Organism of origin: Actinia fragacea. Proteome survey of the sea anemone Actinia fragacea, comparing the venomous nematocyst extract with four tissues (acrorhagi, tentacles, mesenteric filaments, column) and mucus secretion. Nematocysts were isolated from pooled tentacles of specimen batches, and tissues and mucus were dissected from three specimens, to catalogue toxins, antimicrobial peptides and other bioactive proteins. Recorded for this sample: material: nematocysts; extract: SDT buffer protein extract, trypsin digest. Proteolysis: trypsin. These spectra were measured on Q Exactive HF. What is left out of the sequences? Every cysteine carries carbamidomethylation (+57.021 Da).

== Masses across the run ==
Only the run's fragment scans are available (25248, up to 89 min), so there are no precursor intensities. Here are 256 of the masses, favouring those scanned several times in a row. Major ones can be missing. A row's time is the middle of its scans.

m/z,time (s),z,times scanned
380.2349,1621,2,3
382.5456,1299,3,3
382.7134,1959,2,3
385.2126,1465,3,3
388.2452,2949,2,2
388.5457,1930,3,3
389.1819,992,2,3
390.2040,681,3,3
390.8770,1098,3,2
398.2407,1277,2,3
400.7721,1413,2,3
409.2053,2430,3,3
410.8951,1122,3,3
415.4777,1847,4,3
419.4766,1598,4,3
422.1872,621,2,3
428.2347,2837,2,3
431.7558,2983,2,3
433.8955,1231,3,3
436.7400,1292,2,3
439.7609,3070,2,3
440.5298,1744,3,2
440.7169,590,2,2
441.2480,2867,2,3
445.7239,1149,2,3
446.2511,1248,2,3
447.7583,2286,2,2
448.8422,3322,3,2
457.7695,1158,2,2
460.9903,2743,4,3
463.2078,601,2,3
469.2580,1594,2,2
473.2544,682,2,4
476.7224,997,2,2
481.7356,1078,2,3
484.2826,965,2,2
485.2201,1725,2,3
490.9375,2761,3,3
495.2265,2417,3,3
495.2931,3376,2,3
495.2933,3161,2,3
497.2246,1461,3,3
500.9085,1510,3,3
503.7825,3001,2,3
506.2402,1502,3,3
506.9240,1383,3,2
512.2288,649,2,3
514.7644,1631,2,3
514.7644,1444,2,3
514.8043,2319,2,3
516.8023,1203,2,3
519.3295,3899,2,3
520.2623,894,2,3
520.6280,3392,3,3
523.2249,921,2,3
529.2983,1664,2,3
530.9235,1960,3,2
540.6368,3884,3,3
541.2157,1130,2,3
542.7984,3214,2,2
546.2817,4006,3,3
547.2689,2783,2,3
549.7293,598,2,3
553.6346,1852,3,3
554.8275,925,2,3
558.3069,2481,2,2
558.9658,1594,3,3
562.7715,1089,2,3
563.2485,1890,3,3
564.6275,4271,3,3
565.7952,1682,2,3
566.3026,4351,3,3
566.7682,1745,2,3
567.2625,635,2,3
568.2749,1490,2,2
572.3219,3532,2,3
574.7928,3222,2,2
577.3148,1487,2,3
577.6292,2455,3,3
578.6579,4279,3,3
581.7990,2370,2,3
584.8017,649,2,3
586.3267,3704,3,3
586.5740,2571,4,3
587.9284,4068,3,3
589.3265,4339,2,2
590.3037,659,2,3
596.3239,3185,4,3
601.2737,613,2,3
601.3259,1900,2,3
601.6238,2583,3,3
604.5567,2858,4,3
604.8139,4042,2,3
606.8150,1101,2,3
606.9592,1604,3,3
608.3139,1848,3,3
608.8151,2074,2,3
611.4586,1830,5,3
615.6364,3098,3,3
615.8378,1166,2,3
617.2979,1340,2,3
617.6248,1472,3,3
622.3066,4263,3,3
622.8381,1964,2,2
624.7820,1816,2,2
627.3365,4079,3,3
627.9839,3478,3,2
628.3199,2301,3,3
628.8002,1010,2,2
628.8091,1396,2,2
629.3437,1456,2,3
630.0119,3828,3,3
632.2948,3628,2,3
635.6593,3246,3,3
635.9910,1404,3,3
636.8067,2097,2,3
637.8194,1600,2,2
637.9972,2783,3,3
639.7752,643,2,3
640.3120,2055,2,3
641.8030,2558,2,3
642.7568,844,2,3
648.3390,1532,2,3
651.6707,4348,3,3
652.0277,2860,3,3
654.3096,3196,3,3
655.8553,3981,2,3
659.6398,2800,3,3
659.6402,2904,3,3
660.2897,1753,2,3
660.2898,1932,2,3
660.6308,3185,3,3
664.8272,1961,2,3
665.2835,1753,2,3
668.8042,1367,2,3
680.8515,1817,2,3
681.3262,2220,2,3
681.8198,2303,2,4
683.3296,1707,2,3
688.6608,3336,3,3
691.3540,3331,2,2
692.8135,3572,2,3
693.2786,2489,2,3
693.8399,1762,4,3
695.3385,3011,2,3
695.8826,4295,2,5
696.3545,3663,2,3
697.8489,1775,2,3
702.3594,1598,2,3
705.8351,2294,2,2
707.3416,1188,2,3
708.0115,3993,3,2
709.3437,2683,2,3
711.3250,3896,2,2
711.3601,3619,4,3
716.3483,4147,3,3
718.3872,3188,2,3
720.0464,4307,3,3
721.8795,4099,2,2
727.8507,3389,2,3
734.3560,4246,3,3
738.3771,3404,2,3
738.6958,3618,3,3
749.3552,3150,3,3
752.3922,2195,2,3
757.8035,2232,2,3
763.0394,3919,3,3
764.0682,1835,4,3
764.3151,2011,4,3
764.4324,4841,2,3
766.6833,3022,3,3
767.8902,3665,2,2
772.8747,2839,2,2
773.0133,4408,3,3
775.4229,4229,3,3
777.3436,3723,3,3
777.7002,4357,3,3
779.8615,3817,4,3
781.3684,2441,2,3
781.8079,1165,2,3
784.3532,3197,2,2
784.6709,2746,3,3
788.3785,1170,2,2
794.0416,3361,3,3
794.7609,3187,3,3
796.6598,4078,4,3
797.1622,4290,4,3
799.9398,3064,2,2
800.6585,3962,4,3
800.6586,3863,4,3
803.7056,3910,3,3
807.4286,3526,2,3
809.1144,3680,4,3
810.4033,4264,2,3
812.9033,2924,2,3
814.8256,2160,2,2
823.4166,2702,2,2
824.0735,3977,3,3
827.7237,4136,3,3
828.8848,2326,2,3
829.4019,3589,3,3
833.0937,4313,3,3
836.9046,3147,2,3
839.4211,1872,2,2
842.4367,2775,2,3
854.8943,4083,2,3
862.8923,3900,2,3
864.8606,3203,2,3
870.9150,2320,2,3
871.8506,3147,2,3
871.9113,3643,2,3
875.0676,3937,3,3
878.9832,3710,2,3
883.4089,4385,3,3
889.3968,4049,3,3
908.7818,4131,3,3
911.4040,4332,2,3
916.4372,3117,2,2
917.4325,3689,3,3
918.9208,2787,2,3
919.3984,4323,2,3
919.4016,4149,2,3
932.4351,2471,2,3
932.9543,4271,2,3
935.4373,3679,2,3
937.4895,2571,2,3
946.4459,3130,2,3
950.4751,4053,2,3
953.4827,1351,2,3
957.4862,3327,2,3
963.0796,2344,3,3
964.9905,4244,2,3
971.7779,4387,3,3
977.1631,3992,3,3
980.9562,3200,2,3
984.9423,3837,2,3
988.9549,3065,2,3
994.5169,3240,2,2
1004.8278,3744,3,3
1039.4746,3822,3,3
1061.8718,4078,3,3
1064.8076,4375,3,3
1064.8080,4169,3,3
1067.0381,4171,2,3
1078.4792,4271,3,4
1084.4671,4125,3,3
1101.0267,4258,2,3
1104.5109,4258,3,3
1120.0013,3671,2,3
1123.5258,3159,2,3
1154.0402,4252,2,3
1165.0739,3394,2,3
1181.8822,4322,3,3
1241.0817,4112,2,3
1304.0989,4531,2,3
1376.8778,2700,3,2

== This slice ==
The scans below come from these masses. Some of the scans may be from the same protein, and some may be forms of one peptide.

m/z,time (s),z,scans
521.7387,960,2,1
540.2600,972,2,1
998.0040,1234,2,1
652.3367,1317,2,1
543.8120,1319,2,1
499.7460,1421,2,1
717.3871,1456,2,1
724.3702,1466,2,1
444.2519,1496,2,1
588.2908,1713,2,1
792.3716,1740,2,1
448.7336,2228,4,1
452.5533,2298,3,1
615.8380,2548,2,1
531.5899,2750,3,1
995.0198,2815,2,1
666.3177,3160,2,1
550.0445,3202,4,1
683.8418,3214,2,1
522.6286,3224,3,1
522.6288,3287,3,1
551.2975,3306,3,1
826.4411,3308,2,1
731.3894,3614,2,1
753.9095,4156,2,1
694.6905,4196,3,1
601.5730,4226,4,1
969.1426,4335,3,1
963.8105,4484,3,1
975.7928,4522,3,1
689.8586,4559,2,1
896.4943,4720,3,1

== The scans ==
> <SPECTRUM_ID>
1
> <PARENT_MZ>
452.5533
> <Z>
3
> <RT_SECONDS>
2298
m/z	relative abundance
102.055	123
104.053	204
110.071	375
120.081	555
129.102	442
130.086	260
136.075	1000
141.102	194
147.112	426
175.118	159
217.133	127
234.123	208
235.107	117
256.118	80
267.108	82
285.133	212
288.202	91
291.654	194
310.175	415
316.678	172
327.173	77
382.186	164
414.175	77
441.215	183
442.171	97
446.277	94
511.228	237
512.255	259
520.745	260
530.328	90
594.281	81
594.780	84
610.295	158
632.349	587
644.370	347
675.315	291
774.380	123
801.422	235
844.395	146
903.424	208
Peptide candidates:
  APFHEVYAMYK	0.99
Source protein: Unconventional myosin-VI-like isoform X1 (LOC116306798, A0A6P8J413, Actinia tenebrosa)
Peak assignments: immonium Y (136.08), immonium F (120.08), y1-H2O (129.10), y1 (147.11), y2 (310.18), immonium H (110.07), y5 (675.32), y1-NH3 (130.09), y8++ (520.75), y4 (512.26), int(PFHE) (511.23), int(FH) (285.13), y7 (903.42), immonium M (104.05), a2 (141.10), y3 (441.22), int(PFH) (382.19), int(PFHEV) (610.30), b7 (844.40), immonium E (102.06), y6 (774.38), int(YA) (235.11), y9++ M+1 (594.78), int(HE) (267.11), y9++ (594.28), int(FHE) (414.18)

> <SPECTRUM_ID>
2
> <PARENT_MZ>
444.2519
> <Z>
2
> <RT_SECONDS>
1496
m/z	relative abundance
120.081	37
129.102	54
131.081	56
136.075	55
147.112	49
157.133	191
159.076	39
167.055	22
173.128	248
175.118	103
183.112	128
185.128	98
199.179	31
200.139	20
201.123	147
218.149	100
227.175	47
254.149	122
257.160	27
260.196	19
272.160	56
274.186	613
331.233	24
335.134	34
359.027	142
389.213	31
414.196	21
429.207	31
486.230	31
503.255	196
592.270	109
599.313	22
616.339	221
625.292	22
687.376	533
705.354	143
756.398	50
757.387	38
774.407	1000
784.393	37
Peptide candidates:
  ISALNDVR	0.99
Source protein: Uncharacterized protein LOC116298089 (LOC116298089, A0A6P8I3D3, Actinia tenebrosa)
Peak assignments: y7 (774.41), y2 (274.19), y6 (687.38), a2 (173.13), y5 (616.34), y4 (503.26), int(AL-CO) (157.13), b2 (201.12), b2-H2O (183.11), b3-H2O (254.15), y1 (175.12), int(AL) (185.13), int(SA-CO) (131.08), b3 (272.16), y7-H2O (756.40), int(SA) (159.08), y7-NH3 (757.39), y4-NH3 (486.23), y3 (389.21), y2-NH3 (257.16), y5-NH3 (599.31), int(ALND) (414.20)

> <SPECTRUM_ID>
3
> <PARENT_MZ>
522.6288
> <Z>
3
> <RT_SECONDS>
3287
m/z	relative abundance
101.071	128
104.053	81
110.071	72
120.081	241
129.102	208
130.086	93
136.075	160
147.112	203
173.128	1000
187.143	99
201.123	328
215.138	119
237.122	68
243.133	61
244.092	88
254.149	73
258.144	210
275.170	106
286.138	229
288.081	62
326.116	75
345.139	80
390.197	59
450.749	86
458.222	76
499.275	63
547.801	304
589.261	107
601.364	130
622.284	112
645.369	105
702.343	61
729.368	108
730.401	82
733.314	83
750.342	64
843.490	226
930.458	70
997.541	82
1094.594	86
Peptide candidates:
  SLGTLPPHVFAIADK	0.90
Source protein: Unconventional myosin-VI-like isoform X1 (LOC116306798, A0A6P8J413, Actinia tenebrosa)
Peak assignments: a2 (173.13), b2 (201.12), y10++ (547.80), immonium F (120.08), b3 (258.14), y1-H2O (129.10), y1 (147.11), int(TL) (215.14), int(TL-CO) (187.14), y1-NH3 (130.09), y8++ (450.75), y10 (1094.59), y9 (997.54), immonium H (110.07), y9++ (499.28)

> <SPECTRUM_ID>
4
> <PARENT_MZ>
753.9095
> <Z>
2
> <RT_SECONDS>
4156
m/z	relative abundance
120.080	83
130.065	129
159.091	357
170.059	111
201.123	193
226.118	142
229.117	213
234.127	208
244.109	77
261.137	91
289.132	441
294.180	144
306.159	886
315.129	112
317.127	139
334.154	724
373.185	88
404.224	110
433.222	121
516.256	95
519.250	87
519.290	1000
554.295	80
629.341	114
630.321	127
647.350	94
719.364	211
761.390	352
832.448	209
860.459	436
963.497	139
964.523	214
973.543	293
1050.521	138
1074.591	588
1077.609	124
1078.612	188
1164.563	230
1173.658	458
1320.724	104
Peptide candidates:
  WFVTLVNQPQFK	0.99
Source protein: Elongation factor 1-gamma (LOC116295945, A0A6P8HTP2, Actinia tenebrosa)
Peak assignments: y4 (519.29), a2 (306.16), b2 (334.15), y9 (1074.59), y10 (1173.66), b7 (860.46), immonium W (159.09), y6 (761.39), y8 (973.54), int(VT) (201.12), y2 (294.18), int(QP) (226.12), y5-NH3 (630.32), b3 (433.22), b5-H2O (629.34), y11 (1320.72), b4-H2O (516.26), b5 (647.35), int(PQF) (373.19), immonium F (120.08)

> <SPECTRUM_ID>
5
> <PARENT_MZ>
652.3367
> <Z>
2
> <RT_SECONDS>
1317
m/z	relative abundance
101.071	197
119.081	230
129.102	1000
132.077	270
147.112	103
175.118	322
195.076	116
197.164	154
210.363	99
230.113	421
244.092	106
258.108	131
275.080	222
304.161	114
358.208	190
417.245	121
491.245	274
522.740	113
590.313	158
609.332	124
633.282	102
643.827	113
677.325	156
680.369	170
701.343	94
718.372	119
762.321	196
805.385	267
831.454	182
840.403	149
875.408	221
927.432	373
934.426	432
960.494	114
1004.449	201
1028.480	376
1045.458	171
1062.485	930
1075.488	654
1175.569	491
Peptide candidates:
  KIQEQMELER	0.99
Source protein: Unconventional myosin-VI-like isoform X1 (LOC116306798, A0A6P8J413, Actinia tenebrosa)
Peak assignments: y8 (1062.49), y9 (1175.57), y7 (934.43), y1 (175.12), y6 (805.39), immonium Q (101.07), y8-NH3 (1045.46), y5 (677.33), b5-H2O (609.33), y3 (417.25), y2 (304.16), y8-H2O++ (522.74), parent-NH3++ (643.83)

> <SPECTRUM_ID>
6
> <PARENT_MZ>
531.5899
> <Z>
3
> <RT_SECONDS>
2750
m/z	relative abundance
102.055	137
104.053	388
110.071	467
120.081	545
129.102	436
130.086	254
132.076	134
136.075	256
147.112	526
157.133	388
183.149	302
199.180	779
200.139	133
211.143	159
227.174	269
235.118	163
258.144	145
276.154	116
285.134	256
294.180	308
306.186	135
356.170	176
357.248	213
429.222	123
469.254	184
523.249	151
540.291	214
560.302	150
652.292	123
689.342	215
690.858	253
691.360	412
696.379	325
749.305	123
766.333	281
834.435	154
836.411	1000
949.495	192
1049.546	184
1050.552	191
Peptide candidates:
  ALFHAVGMNENDFK	0.99
Source protein: Unconventional myosin-VI-like isoform X1 (LOC116306798, A0A6P8J413, Actinia tenebrosa)
Peak assignments: immonium F (120.08), y1 (147.11), immonium H (110.07), y1-H2O (129.10), a2 (157.13), immonium M (104.05), b7 (696.38), y2 (294.18), y6 (766.33), y1-NH3 (130.09), b5 (540.29), b4 (469.25), int(FHA) (356.17), y4 (523.25), immonium E (102.06), y5 (652.29), y6-NH3 (749.31)

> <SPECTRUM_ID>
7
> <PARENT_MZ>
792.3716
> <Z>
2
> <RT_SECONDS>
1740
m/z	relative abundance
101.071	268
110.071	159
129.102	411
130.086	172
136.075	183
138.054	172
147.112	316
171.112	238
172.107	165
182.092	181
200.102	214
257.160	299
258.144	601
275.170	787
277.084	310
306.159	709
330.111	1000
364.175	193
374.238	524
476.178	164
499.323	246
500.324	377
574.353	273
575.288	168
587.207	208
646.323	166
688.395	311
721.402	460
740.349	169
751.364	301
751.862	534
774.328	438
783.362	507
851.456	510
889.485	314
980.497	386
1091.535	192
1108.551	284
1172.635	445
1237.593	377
Peptide candidates:
  QAM[Oxidation]EQEYNSLVQK	0.99
Source protein: Unconventional myosin-VI-like isoform X1 (LOC116306798, A0A6P8J413, Actinia tenebrosa)
Peak assignments: b3-NH3 (330.11), y2 (275.17), y2-NH3 (258.14), y3 (374.24), y7 (851.46), parent-H2O++ (783.36), y1-H2O (129.10), y8 (980.50), y10 (1237.59), y1 (147.11), y6 (688.40), int(M[Oxidation]E) (277.08), y2-H2O (257.16), y9 (1108.55), y5 (574.35), a1 (101.07), b2 (200.10), b5-NH3 (587.21), y9-NH3 (1091.54), immonium Y (136.08), b2-H2O (182.09), y1-NH3 (130.09), a2 (172.11), b4 (476.18)

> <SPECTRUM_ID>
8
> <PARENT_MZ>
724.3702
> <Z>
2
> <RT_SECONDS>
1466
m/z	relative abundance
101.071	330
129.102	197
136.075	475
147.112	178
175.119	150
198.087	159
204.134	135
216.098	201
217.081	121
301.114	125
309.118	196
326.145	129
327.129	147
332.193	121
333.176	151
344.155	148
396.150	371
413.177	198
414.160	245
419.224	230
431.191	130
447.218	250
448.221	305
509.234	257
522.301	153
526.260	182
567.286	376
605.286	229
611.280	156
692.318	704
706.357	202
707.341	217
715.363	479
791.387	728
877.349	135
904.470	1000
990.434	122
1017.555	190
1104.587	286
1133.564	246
Peptide candidates:
  QSQSIIVSGESGAGK	0.99
Source protein: Unconventional myosin-VI-like isoform X1 (LOC116306798, A0A6P8J413, Actinia tenebrosa)
Peak assignments: y10 (904.47), y9 (791.39), y8 (692.32), parent-H2O++ (715.36), a1 (101.07), y12 (1104.59), b4-NH3 (414.16), y5 (419.22), y7 (605.29), b2 (216.10), b4-H2O (413.18), y1-H2O (129.10), y11 (1017.56), b5-H2O (526.26), y1 (147.11), b2-H2O (198.09), b3 (344.16), b3-NH3 (327.13), y2 (204.13), b4 (431.19), b3-H2O (326.15), y4 (332.19), int(ES) (217.08)

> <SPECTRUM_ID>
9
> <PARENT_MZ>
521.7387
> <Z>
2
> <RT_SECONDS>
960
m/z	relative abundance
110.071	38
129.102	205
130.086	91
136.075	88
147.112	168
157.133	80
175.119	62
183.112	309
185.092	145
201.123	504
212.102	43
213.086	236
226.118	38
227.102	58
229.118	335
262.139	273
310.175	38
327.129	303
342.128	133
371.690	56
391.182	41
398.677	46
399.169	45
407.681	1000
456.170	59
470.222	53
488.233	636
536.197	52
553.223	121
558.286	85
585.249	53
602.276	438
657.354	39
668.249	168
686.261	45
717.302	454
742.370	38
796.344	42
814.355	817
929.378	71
Peptide candidates:
  LDPDNPEDK	0.99
Source protein: Elongation factor 1-gamma (LOC116295945, A0A6P8HTP2, Actinia tenebrosa)
Peak assignments: y7++ (407.68), y7 (814.36), y4 (488.23), a2 (201.12), y6 (717.30), y5 (602.28), b2 (229.12), int(PDN) (327.13), y2 (262.14), int(DP) (213.09), y1-H2O (129.10), y1 (147.11), int(PDNPED) (668.25), int(DP-CO) (185.09), int(PED) (342.13), int(PDNPE) (553.22), y1-NH3 (130.09), y8 (929.38), int(DNPE) (456.17), int(PE) (227.10), y4-H2O (470.22), y5-NH3 (585.25), y7-H2O++ (398.68), y7-NH3++ (399.17), int(NP) (212.10), y7-H2O (796.34), y3 (391.18)

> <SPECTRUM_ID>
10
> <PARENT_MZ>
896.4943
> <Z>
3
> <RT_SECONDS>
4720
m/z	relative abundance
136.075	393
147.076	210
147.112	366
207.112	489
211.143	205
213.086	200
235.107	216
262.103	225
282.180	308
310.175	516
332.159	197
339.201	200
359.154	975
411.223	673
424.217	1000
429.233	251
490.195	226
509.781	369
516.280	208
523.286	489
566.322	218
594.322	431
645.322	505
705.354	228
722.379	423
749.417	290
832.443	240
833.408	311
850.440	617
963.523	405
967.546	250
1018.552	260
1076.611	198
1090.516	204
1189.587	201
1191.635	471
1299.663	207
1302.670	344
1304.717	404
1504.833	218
Peptide candidates:
  AYPLAEPQLTVSILDLLQQAVNYK	0.99
Source protein: NHP2-like protein 1 (LOC116304264, A0A6P8IUJ9, Actinia tenebrosa)
Peak assignments: y3 (424.22), int(PLAE) (411.22), y7 (850.44), y2 (310.18), b6 (645.32), y4 (523.29), a2 (207.11), y10 (1191.64), y5 (594.32), y6 (722.38), y8 (963.52), y11 (1304.72), immonium Y (136.08), y1 (147.11), y7-NH3 (833.41), int(PLA) (282.18), int(SILD) (429.23), y6-NH3 (705.35), y13 (1504.83), b2 (235.11), y2-NH3++ (147.08), b5 (516.28), int(PL) (211.14), int(PQL) (339.20), y9 (1076.61), b3 (332.16)

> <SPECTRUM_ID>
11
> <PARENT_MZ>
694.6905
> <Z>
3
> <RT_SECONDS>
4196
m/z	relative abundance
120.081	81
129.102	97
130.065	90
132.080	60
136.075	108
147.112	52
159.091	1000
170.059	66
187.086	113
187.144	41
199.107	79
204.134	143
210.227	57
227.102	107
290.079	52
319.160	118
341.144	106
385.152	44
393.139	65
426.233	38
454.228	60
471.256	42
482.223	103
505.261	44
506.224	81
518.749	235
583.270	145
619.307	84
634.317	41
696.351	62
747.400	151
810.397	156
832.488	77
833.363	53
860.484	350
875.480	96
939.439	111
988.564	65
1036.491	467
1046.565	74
Peptide candidates:
  KINDYLLWPENLTYDGK	0.99
Source protein: Elongation factor 1-gamma (LOC116295945, A0A6P8HTP2, Actinia tenebrosa)
Peak assignments: immonium W (159.09), y9 (1036.49), b7 (860.48), y9++ (518.75), y7 (810.40), b6 (747.40), y5 (583.27), y2 (204.13), y3 (319.16), y8 (939.44), immonium Y (136.08), int(PE) (227.10), int(PEN) (341.14), y4 (482.22), y1-H2O (129.10), int(INDY) (506.22), int(PE-CO) (199.11), a7 (832.49), b8 (1046.57), int(NDY) (393.14), y6 (696.35), b4-NH3 (454.23), y1 (147.11), int(DYLL) (505.26), b4 (471.26), b5 (634.32)

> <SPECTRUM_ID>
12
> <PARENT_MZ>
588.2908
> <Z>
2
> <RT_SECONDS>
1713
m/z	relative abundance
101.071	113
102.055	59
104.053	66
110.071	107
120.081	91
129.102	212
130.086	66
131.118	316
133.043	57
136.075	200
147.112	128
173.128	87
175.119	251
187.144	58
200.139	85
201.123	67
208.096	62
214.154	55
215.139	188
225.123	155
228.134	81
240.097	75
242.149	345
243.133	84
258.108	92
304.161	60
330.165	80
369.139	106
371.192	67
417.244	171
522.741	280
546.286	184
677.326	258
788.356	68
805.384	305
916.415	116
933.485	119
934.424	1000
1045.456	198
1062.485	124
Against scan 5, the neutral mass is about 128.09 Da lighter. Recurring here: scan 5's y1, y2, y3, y5, y6, y7 and y8.
Peptide candidates:
  IQEQMELER	0.99
Source protein: Unconventional myosin-VI-like isoform X1 (LOC116306798, A0A6P8J413, Actinia tenebrosa)
Peak assignments: y7 (934.42), b2 (242.15), y6 (805.38), y8-H2O++ (522.74), y5 (677.33), y1 (175.12), y8-NH3 (1045.46), int(EL-CO) (215.14), y4 (546.29), y3 (417.24), b2-NH3 (225.12), y8 (1062.49), y7-H2O (916.42), immonium Q (101.07), int(QE) (258.11), int(EL) (243.13), y5-H2O++ (330.17), int(QE-H2O) (240.10), y6-NH3 (788.36), b3 (371.19), immonium M (104.05), y2 (304.16), immonium E (102.06), a2 (214.15)

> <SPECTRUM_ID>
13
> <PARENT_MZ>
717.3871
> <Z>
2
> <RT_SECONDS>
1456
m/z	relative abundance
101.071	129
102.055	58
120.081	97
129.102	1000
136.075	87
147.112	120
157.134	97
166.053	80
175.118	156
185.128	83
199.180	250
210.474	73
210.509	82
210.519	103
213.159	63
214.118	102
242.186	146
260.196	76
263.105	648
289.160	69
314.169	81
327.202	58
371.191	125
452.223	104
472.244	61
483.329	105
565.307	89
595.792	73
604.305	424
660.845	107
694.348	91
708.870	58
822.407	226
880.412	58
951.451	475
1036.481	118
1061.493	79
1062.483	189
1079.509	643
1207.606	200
Peptide candidates:
  ILKQEQELYNR	0.90
Source protein: Unconventional myosin-VI-like isoform X1 (LOC116306798, A0A6P8J413, Actinia tenebrosa)
Peak assignments: y8 (1079.51), y7 (951.45), y9++ (604.31), a2 (199.18), y6 (822.41), y9 (1207.61), y8-NH3 (1062.48), y1 (175.12), int(LK) (242.19), immonium Q (101.07), int(QEL) (371.19), y10++ (660.85), b4 (483.33), y3 (452.22), y5 (694.35), y4 (565.31), immonium Y (136.08), y8-H2O (1061.49), y9-NH3++ (595.79), y2 (289.16), parent-NH3++ (708.87), immonium E (102.06)

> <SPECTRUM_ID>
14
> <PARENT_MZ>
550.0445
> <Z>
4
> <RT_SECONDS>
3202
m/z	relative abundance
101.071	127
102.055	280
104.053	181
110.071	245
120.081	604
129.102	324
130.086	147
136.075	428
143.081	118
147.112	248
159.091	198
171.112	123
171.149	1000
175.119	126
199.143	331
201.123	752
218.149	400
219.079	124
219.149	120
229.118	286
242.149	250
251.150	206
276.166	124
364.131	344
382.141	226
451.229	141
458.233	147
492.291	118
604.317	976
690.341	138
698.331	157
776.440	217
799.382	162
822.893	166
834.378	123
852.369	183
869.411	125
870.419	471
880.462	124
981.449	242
Peptide candidates:
  VVAAVLHLGNIEFEEKDDAK	0.90
Source protein: Unconventional myosin-VI-like isoform X1 (LOC116306798, A0A6P8J413, Actinia tenebrosa)
Peak assignments: a2 (171.15), y2-NH3 (201.12), immonium F (120.08), y2 (218.15), b2 (199.14), y1-H2O (129.10), immonium E (102.06), int(VAA) (242.15), y1 (147.11), immonium H (110.07), y8 (981.45), int(LH) (251.15), y14++ (822.89), y1-NH3 (130.09), y7 (834.38), int(VA) (171.11), int(AA) (143.08)

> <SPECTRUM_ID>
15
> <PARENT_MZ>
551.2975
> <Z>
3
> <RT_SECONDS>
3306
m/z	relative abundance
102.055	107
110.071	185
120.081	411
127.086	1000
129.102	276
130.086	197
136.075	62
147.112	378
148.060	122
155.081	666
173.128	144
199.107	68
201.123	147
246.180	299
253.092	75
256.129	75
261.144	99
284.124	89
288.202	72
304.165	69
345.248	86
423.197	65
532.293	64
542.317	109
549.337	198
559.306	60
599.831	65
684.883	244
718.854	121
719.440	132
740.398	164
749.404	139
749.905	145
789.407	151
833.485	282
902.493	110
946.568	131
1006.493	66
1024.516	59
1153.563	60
Peptide candidates:
  GPQGIDHLDGIGFVVK	0.90
Source protein: Uncharacterized protein LOC116298089 (LOC116298089, A0A6P8I3D3, Actinia tenebrosa)
Peak assignments: a2 (127.09), b2 (155.08), immonium F (120.08), y1 (147.11), y2 (246.18), y1-H2O (129.10), y5 (549.34), y1-NH3 (130.09), immonium H (110.07), y14-H2O++ (740.40), y14++ M+1 (749.91), y3++ (173.13), y14++ (749.40), y7 (719.44), y3 (345.25), int(DH) (253.09), int(GFV) (304.17), int(GIDH) (423.20), y15+++ (532.29)

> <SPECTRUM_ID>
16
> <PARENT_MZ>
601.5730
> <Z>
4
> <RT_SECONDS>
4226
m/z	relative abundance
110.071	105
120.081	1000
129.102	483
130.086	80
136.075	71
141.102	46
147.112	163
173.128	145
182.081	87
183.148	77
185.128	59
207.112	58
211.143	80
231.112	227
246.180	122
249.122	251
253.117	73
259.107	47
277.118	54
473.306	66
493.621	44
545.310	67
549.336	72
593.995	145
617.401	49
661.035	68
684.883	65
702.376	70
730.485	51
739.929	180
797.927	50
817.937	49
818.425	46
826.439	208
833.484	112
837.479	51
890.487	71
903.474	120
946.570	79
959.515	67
Relative to scan 15, this peptide measures about 751.39 Da heavier. Shared peaks include scan 15's y1, y2, y3++ and y5.
Peptide candidates:
  EFFSLKGPQGIDHLDGIGFVVK	0.90
Source protein: Uncharacterized protein LOC116298089 (LOC116298089, A0A6P8I3D3, Actinia tenebrosa)
Peak assignments: immonium F (120.08), y1-H2O (129.10), a2 (249.12), y16++ (826.44), y1 (147.11), y17+++ (594.00), y3++ (173.13), y2 (246.18), immonium H (110.07), y1-NH3 (130.09), y5 (549.34), y17++ (890.49), b2 (277.12), y15++ (797.93), b2-H2O (259.11)

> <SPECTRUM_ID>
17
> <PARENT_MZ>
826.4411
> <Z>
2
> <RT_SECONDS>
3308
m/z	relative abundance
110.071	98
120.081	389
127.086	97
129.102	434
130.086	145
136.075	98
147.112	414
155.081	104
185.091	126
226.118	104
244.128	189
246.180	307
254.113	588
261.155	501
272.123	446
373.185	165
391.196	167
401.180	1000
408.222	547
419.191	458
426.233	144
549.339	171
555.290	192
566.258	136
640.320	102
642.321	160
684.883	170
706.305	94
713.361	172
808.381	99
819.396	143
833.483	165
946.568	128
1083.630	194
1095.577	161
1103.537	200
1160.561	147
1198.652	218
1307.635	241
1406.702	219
The same neutral mass as scan 15, in a different charge state and at about the same time. Recurring here: scan 15's b2, y1, y2 and y5.
Peptide candidates:
  GPQGIDHLDGIGFVVK	0.90
Source protein: Uncharacterized protein LOC116298089 (LOC116298089, A0A6P8I3D3, Actinia tenebrosa)
Peak assignments: y1-H2O (129.10), y1 (147.11), immonium F (120.08), y2 (246.18), b13 (1307.64), b14 (1406.70), b11 (1103.54), y5 (549.34), b12 (1160.56), y1-NH3 (130.09), b2 (155.08), immonium H (110.07), a2 (127.09)

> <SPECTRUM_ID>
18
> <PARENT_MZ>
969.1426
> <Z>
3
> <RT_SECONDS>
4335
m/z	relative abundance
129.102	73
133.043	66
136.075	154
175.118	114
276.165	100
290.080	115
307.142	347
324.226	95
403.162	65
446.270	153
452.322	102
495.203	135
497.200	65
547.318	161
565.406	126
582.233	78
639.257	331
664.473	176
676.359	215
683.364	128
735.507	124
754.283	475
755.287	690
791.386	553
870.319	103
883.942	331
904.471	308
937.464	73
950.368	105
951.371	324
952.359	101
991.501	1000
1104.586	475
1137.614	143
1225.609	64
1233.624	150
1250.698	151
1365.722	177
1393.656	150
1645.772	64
Peptide candidates:
  KPLLLVAGDDDLDM[Oxidation]CELSLDETGLTR	0.99
Source protein: Unconventional myosin-VI-like isoform X1 (LOC116306798, A0A6P8J413, Actinia tenebrosa)
Peak assignments: y9 (991.50), y7 (791.39), y10 (1104.59), y8 (904.47), y6 (676.36), b13 (1365.72), b6 (664.47), y5 (547.32), y4 (446.27), b12 (1250.70), y12 (1393.66), y11 (1233.62), b11 (1137.61), b13++ (683.36), b5 (565.41), b7 (735.51), int(CE) (290.08), y1 (175.12), b4 (452.32), y2 (276.17), b6-NH3++ (324.23), immonium C(cam) (133.04), int(CEL) (403.16)

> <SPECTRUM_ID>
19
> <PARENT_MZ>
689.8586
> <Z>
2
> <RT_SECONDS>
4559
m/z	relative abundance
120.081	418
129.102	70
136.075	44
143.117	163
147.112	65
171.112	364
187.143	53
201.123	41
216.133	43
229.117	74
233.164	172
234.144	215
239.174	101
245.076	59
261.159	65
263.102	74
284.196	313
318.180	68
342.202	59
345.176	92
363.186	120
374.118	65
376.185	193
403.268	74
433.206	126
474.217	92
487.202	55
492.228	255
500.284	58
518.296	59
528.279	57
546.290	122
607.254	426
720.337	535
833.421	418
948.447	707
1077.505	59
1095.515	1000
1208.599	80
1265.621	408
Peptide candidates:
  IGIFDILDEESK	0.99
Source protein: Unconventional myosin-VI-like isoform X1 (LOC116306798, A0A6P8J413, Actinia tenebrosa)
Peak assignments: y9 (1095.52), y8 (948.45), y6 (720.34), y5 (607.25), immonium F (120.08), y7 (833.42), y11 (1265.62), b2 (171.11), b3 (284.20), y4 (492.23), y2 (234.14), int(IFD) (376.19), int(IF-CO) (233.16), a2 (143.12), int(GIFD) (433.21), b5 (546.29), y3 (363.19), y3-H2O (345.18), y4-H2O (474.22), y10 (1208.60), int(DI) (229.12), int(FD) (263.10), y1-H2O (129.10), int(GIF) (318.18), y1 (147.11), int(IF) (261.16), int(DEE) (374.12), y9-H2O (1077.51), a5 (518.30), int(DE) (245.08), int(DIL) (342.20), b5-H2O (528.28), int(LDEE) (487.20), y2-H2O (216.13), int(DI-CO) (201.12)

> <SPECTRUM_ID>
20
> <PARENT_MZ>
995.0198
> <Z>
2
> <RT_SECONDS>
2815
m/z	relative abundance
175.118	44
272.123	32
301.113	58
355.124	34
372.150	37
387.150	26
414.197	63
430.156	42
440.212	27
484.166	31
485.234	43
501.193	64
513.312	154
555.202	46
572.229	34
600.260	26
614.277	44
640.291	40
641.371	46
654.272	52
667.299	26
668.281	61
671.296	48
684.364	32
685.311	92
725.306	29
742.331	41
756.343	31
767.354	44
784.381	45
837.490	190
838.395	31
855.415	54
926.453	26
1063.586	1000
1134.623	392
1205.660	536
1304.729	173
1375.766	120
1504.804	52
Peptide candidates:
  LANDAEAVAAPEPVQPLQR	0.99
Source protein: Unconventional myosin-VI-like isoform X1 (LOC116306798, A0A6P8J413, Actinia tenebrosa)
Peak assignments: y9 (1063.59), y11 (1205.66), y10 (1134.62), y7 (837.49), y12 (1304.73), y4 (513.31), y13 (1375.77), b7 (685.31), b4 (414.20), b7-NH3 (668.28), int(AND) (301.11), b9 (855.42), y14 (1504.80), y5 (641.37), b8 (784.38), b6 (614.28), y1 (175.12), b8-NH3 (767.35), b5 (485.23), int(NDAE) (430.16), int(ANDA) (372.15), int(AEA) (272.12), b9-NH3 (838.40), b10 (926.45), int(DAEA) (387.15), b7-H2O (667.30)

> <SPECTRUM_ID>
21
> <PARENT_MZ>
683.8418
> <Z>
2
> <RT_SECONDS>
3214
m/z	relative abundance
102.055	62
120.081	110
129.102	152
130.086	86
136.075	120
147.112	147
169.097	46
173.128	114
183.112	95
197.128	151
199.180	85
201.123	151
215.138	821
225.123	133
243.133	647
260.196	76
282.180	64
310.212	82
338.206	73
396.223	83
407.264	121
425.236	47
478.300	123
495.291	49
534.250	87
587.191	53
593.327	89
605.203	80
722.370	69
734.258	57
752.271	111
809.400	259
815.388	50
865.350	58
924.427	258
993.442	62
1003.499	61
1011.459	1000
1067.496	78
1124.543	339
Peptide candidates:
  ELISDSEDAFIK	0.99
Source protein: Unconventional myosin-VI-like isoform X1 (LOC116306798, A0A6P8J413, Actinia tenebrosa)
Peak assignments: y9 (1011.46), a2 (215.14), b2 (243.13), y10 (1124.54), y7 (809.40), y8 (924.43), y1-H2O (129.10), int(IS) (201.12), y1 (147.11), b2-H2O (225.12), y4 (478.30), y3 (407.26), int(IS-CO) (173.13), immonium F (120.08), int(IS-H2O) (183.11), y5 (593.33), y1-NH3 (130.09), y2 (260.20), b3-H2O (338.21), y6 (722.37), a1 (102.06), y9-H2O (993.44), b4-H2O (425.24)

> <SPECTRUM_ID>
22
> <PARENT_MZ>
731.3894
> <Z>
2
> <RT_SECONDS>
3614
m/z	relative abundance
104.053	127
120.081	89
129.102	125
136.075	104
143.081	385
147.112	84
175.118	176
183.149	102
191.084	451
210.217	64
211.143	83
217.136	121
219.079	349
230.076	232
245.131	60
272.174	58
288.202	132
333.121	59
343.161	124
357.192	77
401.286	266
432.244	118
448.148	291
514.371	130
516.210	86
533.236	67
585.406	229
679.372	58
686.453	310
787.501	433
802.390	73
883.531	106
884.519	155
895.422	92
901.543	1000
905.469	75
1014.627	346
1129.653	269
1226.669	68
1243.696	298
Peptide candidates:
  SMNDLNTTAILLR	0.99
Source protein: Unconventional myosin-VI-like isoform X1 (LOC116306798, A0A6P8J413, Actinia tenebrosa)
Peak assignments: y8 (901.54), a2 (191.08), y7 (787.50), b2 (219.08), y9 (1014.63), y6 (686.45), y11 (1243.70), b4 (448.15), y10 (1129.65), y3 (401.29), int(ND) (230.08), y5 (585.41), y1 (175.12), y8-NH3 (884.52), y2 (288.20), y4 (514.37), immonium M (104.05), int(NDL) (343.16), y8-H2O (883.53), y11-NH3 (1226.67), b3 (333.12)

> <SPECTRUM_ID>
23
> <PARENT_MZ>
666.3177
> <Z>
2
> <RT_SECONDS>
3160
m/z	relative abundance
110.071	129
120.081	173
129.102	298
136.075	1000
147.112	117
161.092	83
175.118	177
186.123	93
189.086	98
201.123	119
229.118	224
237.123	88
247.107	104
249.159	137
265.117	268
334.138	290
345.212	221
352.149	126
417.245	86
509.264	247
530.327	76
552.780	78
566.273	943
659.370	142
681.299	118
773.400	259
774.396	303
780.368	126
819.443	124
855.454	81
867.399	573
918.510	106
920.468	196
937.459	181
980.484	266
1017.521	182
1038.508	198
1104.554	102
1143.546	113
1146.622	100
Peptide candidates:
  EYTYDELLER as its M+1 isotope	0.99
Source protein: Eukaryotic translation initiation factor 2 subunit 2 (LOC116302125, A0A6P8IKC1, Actinia tenebrosa)
Peak assignments: immonium Y (136.08), y6 (774.40), a2 (265.12), y8 (1038.51), y7 (937.46), y1 (175.12), y5 (659.37), y3 (417.25), y4 (530.33)

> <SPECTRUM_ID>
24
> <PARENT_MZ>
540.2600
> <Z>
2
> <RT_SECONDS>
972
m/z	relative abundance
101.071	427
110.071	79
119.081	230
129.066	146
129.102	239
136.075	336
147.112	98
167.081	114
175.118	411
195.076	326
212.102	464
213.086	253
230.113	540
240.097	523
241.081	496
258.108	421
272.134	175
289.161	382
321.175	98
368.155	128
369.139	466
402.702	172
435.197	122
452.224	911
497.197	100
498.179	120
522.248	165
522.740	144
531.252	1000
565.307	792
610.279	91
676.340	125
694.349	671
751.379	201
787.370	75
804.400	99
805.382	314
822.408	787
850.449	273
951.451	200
Relative to scan 13, the neutral mass is about 354.25 Da lighter. Shared peaks include scan 13's y1, y2, y3, y4, y5, y6 and y7.
Peptide candidates:
  QEQELYNR	0.99
Source protein: Unconventional myosin-VI-like isoform X1 (LOC116306798, A0A6P8J413, Actinia tenebrosa)
Peak assignments: parent-H2O++ (531.25), y3 (452.22), y4 (565.31), y6 (822.41), y5 (694.35), a2 (230.11), b2-H2O (240.10), b2-NH3 (241.08), b3-NH3 (369.14), a1 (101.07), b2 (258.11), y1 (175.12), y2 (289.16), immonium Y (136.08), y6-NH3 (805.38), y7 (951.45), y2-NH3 (272.13), y6-H2O++ (402.70), b3-H2O (368.16), y5-H2O (676.34), y3-NH3 (435.20), b4-NH3 (498.18), b4-H2O (497.20), y6-H2O (804.40), b5-H2O (610.28)

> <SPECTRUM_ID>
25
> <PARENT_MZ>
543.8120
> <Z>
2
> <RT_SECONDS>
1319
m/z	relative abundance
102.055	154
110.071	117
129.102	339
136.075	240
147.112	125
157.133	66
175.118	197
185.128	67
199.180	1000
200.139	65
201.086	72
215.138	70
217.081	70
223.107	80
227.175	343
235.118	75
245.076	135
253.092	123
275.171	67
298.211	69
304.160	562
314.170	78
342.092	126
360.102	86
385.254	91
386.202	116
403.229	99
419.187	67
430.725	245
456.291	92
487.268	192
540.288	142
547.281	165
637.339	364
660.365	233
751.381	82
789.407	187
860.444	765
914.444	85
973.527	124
Peptide candidates:
  ILAEIKDER	0.99
Source protein: Uncharacterized protein LOC116298089 (LOC116298089, A0A6P8I3D3, Actinia tenebrosa)
Peak assignments: a2 (199.18), y7 (860.44), y2 (304.16), b2 (227.18), y7++ (430.73), y5 (660.37), y1 (175.12), y8++ (487.27), y6 (789.41), y4 (547.28), immonium E (102.06), int(DE) (245.08), y8 (973.53), y6-H2O++ (386.20), int(LAE) (314.17), int(AE) (201.09), int(DE-CO) (217.08), b3 (298.21), int(LA) (185.13), y3 (419.19), int(LA-CO) (157.13)

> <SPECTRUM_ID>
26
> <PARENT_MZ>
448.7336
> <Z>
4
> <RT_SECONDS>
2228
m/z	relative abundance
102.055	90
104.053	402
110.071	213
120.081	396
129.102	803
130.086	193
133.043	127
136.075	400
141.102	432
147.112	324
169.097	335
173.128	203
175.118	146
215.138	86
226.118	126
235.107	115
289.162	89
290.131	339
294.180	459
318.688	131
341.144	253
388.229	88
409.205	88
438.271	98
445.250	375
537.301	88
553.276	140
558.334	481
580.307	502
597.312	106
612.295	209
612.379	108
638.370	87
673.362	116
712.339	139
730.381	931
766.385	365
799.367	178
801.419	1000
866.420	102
Peptide candidates:
  QGSIKDPSLDDVKDFK	0.90
Source protein: Unconventional myosin-VI-like isoform X1 (LOC116306798, A0A6P8J413, Actinia tenebrosa)
Peak assignments: y1-H2O (129.10), y2 (294.18), immonium F (120.08), y1 (147.11), b6-NH3 (612.30), y1-NH3 (130.09), y5++ (318.69), y7 (866.42), y3 (409.21), y4 (537.30)

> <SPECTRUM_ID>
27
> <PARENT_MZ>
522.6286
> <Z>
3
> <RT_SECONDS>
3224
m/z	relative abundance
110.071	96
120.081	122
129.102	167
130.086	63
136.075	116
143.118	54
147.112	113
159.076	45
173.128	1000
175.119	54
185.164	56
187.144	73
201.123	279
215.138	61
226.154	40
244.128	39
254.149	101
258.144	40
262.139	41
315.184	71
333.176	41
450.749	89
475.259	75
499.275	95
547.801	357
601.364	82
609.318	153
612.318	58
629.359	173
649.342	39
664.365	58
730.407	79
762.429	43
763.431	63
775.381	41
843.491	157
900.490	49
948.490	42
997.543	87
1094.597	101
The same precursor as scan 3. The peaks in common include scan 3's b2, b3, y1, y8++, y9, y9++, y10 and y10++.
Peptide candidates:
  SLGTLPPHVFAIADK	0.99
Source protein: Unconventional myosin-VI-like isoform X1 (LOC116306798, A0A6P8J413, Actinia tenebrosa)
Peak assignments: a2 (173.13), y10++ (547.80), b2 (201.12), y1-H2O (129.10), immonium F (120.08), y1 (147.11), y10 (1094.60), immonium H (110.07), y9++ (499.28), y8++ (450.75), y9 (997.54), int(TL-CO) (187.14), y1-NH3 (130.09), y7 (763.43), int(TL) (215.14), y6 (664.37), y8 (900.49), int(GT) (159.08), y2 (262.14), y3 (333.18), b3 (258.14), y2-H2O (244.13), int(PPHVFA) (649.34)

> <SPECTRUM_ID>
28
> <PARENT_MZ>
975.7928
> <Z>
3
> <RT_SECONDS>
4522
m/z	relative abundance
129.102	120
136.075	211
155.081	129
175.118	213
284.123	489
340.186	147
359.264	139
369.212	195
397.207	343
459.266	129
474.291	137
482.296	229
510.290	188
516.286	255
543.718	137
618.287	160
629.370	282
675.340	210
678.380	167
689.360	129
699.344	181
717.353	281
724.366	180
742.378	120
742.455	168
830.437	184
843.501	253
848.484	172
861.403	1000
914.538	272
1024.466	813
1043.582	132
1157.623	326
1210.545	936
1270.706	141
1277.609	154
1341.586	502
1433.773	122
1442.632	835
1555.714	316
Peptide candidates:
  DNSKDVEDNCALMYLNEATLLNNLR	0.90
Source protein: Unconventional myosin-VI-like isoform X1 (LOC116306798, A0A6P8J413, Actinia tenebrosa)
Peak assignments: y10 (1157.62), y5 (629.37), y8 (914.54), y4 (516.29), y7 (843.50), y1 (175.12), immonium Y (136.08), y14-H2O++ (830.44), y6 (742.46), y11 (1270.71), y9 (1043.58), y12 (1433.77)
Likely interfering peptide: GPELLTM[Oxidation]WFGESEANVR (2+, m/z 976.46): b2 (155.08), b3 (284.12), b4 (397.21), y4 (459.27), b5 (510.29), y6 (675.34), y8 (861.40), y11 (1341.59), y12 (1442.63), y13 (1555.71)

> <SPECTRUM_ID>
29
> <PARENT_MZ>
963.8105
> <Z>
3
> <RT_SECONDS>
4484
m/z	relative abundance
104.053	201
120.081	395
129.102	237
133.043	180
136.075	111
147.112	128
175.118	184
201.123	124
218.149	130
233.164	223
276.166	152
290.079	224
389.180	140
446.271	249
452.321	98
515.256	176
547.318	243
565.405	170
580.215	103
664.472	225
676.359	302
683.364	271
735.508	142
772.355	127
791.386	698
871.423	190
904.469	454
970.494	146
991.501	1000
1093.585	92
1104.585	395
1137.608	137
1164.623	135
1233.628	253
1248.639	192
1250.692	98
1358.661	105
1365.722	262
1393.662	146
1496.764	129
Against scan 18, this peptide measures about 16.00 Da lighter. The peaks in common include scan 18's y5, y6, y7, y8, y9, y10, y11 and y12.
Peptide candidates:
  KPLLLVAGDDDLDMCELSLDETGLTR	0.99
Source protein: Unconventional myosin-VI-like isoform X1 (LOC116306798, A0A6P8J413, Actinia tenebrosa)
Peak assignments: y9 (991.50), y7 (791.39), y8 (904.47), y10 (1104.59), y6 (676.36), b13++ (683.36), b13 (1365.72), y11 (1233.63), y4 (446.27), y5 (547.32), b6 (664.47), int(CE) (290.08), immonium M (104.05), y1 (175.12), immonium C(cam) (133.04), b5 (565.41), y2 (276.17), y12 (1393.66), b7 (735.51), b11 (1137.61), b4-NH3++ (218.15), b14 (1496.76), int(LS) (201.12), b12 (1250.69), b4 (452.32)

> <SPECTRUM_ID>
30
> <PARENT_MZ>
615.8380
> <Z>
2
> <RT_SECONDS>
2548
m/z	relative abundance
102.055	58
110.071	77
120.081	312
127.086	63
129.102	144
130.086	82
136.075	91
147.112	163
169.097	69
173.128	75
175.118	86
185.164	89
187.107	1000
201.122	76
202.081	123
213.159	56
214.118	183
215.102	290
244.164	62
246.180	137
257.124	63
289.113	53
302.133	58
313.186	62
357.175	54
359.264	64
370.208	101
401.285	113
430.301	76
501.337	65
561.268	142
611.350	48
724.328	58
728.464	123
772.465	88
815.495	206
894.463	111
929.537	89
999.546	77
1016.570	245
Peptide candidates:
  DVSNSINAAIVK	0.99
Source protein: Unconventional myosin-VI-like isoform X1 (LOC116306798, A0A6P8J413, Actinia tenebrosa)
Peak assignments: a2 (187.11), b2 (215.10), y10 (1016.57), y8 (815.50), y1 (147.11), y1-H2O (129.10), y2 (246.18), y7 (728.46), int(SN) (202.08), int(INAA) (370.21), int(IV-CO) (185.16), y9 (929.54), y1-NH3 (130.09), y10-NH3 (999.55), int(SI) (201.12), y4 (430.30), int(SI-CO) (173.13), y5 (501.34), y3 (359.26), int(NAA) (257.12), b3 (302.13), int(IV) (213.16), int(SNS) (289.11)

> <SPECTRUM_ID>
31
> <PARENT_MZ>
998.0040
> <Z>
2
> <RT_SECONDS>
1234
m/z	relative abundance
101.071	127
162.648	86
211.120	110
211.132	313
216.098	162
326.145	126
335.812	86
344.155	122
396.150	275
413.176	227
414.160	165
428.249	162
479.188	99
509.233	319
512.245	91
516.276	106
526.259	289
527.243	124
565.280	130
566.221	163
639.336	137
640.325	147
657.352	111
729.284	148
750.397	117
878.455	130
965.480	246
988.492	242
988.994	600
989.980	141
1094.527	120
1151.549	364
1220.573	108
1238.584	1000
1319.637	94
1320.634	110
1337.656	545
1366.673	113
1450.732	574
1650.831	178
Peptide candidates:
  QSQSIIVSGESGAGKTESTK as its M+1 isotope	0.99
Source protein: Unconventional myosin-VI-like isoform X1 (LOC116306798, A0A6P8J413, Actinia tenebrosa)
Peak assignments: y13 (1238.58), parent-NH3++ (988.99), y15 (1450.73), y14 (1337.66), y12 (1151.55), b5-H2O (526.26), y10 (965.48), parent-H2O++ (988.49), b4-H2O (413.18), y17 (1650.83), b4-NH3 (414.16), b2 (216.10), b6-NH3 (640.33), y9 (878.46), y5 (565.28), a1 (101.07), b3-H2O (326.15), b5-NH3 (527.24), b3 (344.16), y11 (1094.53), y7 (750.40), b6 (657.35), y14-NH3 (1320.63), y13-H2O (1220.57), y14-H2O (1319.64)

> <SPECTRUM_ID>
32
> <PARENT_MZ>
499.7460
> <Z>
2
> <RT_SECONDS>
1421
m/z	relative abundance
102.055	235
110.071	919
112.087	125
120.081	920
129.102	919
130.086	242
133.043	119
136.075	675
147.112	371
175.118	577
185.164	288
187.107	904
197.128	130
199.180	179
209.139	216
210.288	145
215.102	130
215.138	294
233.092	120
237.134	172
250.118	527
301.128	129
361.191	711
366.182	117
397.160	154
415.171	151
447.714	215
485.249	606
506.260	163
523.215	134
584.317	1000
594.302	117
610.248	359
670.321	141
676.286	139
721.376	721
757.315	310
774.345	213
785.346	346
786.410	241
Peptide candidates:
  NYHVFYR	0.90
Source protein: Unconventional myosin-VI-like isoform X1 (LOC116306798, A0A6P8J413, Actinia tenebrosa)
Peak assignments: y4 (584.32), immonium F (120.08), immonium H (110.07), y5 (721.38), y5++ (361.19), immonium Y (136.08), y3 (485.25), y1 (175.12), a2 (250.12), int(HV-CO) (209.14), int(HV) (237.13), b3-H2O (397.16), b3 (415.17), int(YH) (301.13), immonium R-NH3 (112.09)

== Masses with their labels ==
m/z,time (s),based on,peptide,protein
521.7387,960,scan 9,LDPDNPEDK,Elongation factor 1-gamma (A0A6P8HTP2)
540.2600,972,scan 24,QEQELYNR,Unconventional myosin-VI-like isoform X1 (A0A6P8J413)
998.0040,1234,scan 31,QSQSIIVSGESGAGKTESTK as its M+1 isotope,Unconventional myosin-VI-like isoform X1 (A0A6P8J413)
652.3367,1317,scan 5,KIQEQMELER,Unconventional myosin-VI-like isoform X1 (A0A6P8J413)
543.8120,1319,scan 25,ILAEIKDER,Uncharacterized protein LOC116298089 (A0A6P8I3D3)
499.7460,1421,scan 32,NYHVFYR,Unconventional myosin-VI-like isoform X1 (A0A6P8J413)
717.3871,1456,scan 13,ILKQEQELYNR,Unconventional myosin-VI-like isoform X1 (A0A6P8J413)
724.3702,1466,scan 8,QSQSIIVSGESGAGK,Unconventional myosin-VI-like isoform X1 (A0A6P8J413)
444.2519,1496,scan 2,ISALNDVR,Uncharacterized protein LOC116298089 (A0A6P8I3D3)
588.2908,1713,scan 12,IQEQMELER,Unconventional myosin-VI-like isoform X1 (A0A6P8J413)
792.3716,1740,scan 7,QAM[Oxidation]EQEYNSLVQK,Unconventional myosin-VI-like isoform X1 (A0A6P8J413)
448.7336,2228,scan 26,QGSIKDPSLDDVKDFK,Unconventional myosin-VI-like isoform X1 (A0A6P8J413)
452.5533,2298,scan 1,APFHEVYAMYK,Unconventional myosin-VI-like isoform X1 (A0A6P8J413)
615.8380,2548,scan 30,DVSNSINAAIVK,Unconventional myosin-VI-like isoform X1 (A0A6P8J413)
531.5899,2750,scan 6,ALFHAVGMNENDFK,Unconventional myosin-VI-like isoform X1 (A0A6P8J413)
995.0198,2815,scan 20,LANDAEAVAAPEPVQPLQR,Unconventional myosin-VI-like isoform X1 (A0A6P8J413)
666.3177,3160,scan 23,EYTYDELLER as its M+1 isotope,Eukaryotic translation initiation factor 2 subunit 2 (A0A6P8IKC1)
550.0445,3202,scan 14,VVAAVLHLGNIEFEEKDDAK,Unconventional myosin-VI-like isoform X1 (A0A6P8J413)
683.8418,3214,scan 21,ELISDSEDAFIK,Unconventional myosin-VI-like isoform X1 (A0A6P8J413)
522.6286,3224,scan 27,SLGTLPPHVFAIADK,Unconventional myosin-VI-like isoform X1 (A0A6P8J413)
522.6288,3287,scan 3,SLGTLPPHVFAIADK,Unconventional myosin-VI-like isoform X1 (A0A6P8J413)
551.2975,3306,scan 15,GPQGIDHLDGIGFVVK,Uncharacterized protein LOC116298089 (A0A6P8I3D3)
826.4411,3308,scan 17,GPQGIDHLDGIGFVVK,Uncharacterized protein LOC116298089 (A0A6P8I3D3)
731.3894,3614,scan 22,SMNDLNTTAILLR,Unconventional myosin-VI-like isoform X1 (A0A6P8J413)
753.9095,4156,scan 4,WFVTLVNQPQFK,Elongation factor 1-gamma (A0A6P8HTP2)
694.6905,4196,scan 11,KINDYLLWPENLTYDGK,Elongation factor 1-gamma (A0A6P8HTP2)
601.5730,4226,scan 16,EFFSLKGPQGIDHLDGIGFVVK,Uncharacterized protein LOC116298089 (A0A6P8I3D3)
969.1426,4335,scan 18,KPLLLVAGDDDLDM[Oxidation]CELSLDETGLTR,Unconventional myosin-VI-like isoform X1 (A0A6P8J413)
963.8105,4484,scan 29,KPLLLVAGDDDLDMCELSLDETGLTR,Unconventional myosin-VI-like isoform X1 (A0A6P8J413)
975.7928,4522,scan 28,DNSKDVEDNCALMYLNEATLLNNLR,Unconventional myosin-VI-like isoform X1 (A0A6P8J413)
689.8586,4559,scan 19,IGIFDILDEESK,Unconventional myosin-VI-like isoform X1 (A0A6P8J413)
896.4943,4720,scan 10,AYPLAEPQLTVSILDLLQQAVNYK,NHP2-like protein 1 (A0A6P8IUJ9)

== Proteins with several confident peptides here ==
- Scans 1, 3, 5, 6, 7, 8, 12, 13, 14, 18, 19, 20, 21, 22, 24, 26, 27, 28, 29, 30, 31 and 32: 20 peptides of Unconventional myosin-VI-like isoform X1 (LOC116306798, A0A6P8J413, Actinia tenebrosa). These scans cover residues 54-78, 119-133, 143-162, 246-252, 278-293, 315-334, 343-355, 471-481, 506-517, 590-601, 702-712, 730-743, 866-877, 886-898, 924-933, 1018-1036 and 1184-1209 of its 1242 residues.
- Scans 2, 15, 16, 17 and 25: 4 peptides of Uncharacterized protein LOC116298089 (LOC116298089, A0A6P8I3D3, Actinia tenebrosa). These scans cover residues 458-479, 819-826 and 831-839 of its 856 residues.
- Scans 4, 9 and 11: 3 peptides of Elongation factor 1-gamma (LOC116295945, A0A6P8HTP2, Actinia tenebrosa). These scans cover residues 186-197, 384-392 and 394-410 of its 419 residues.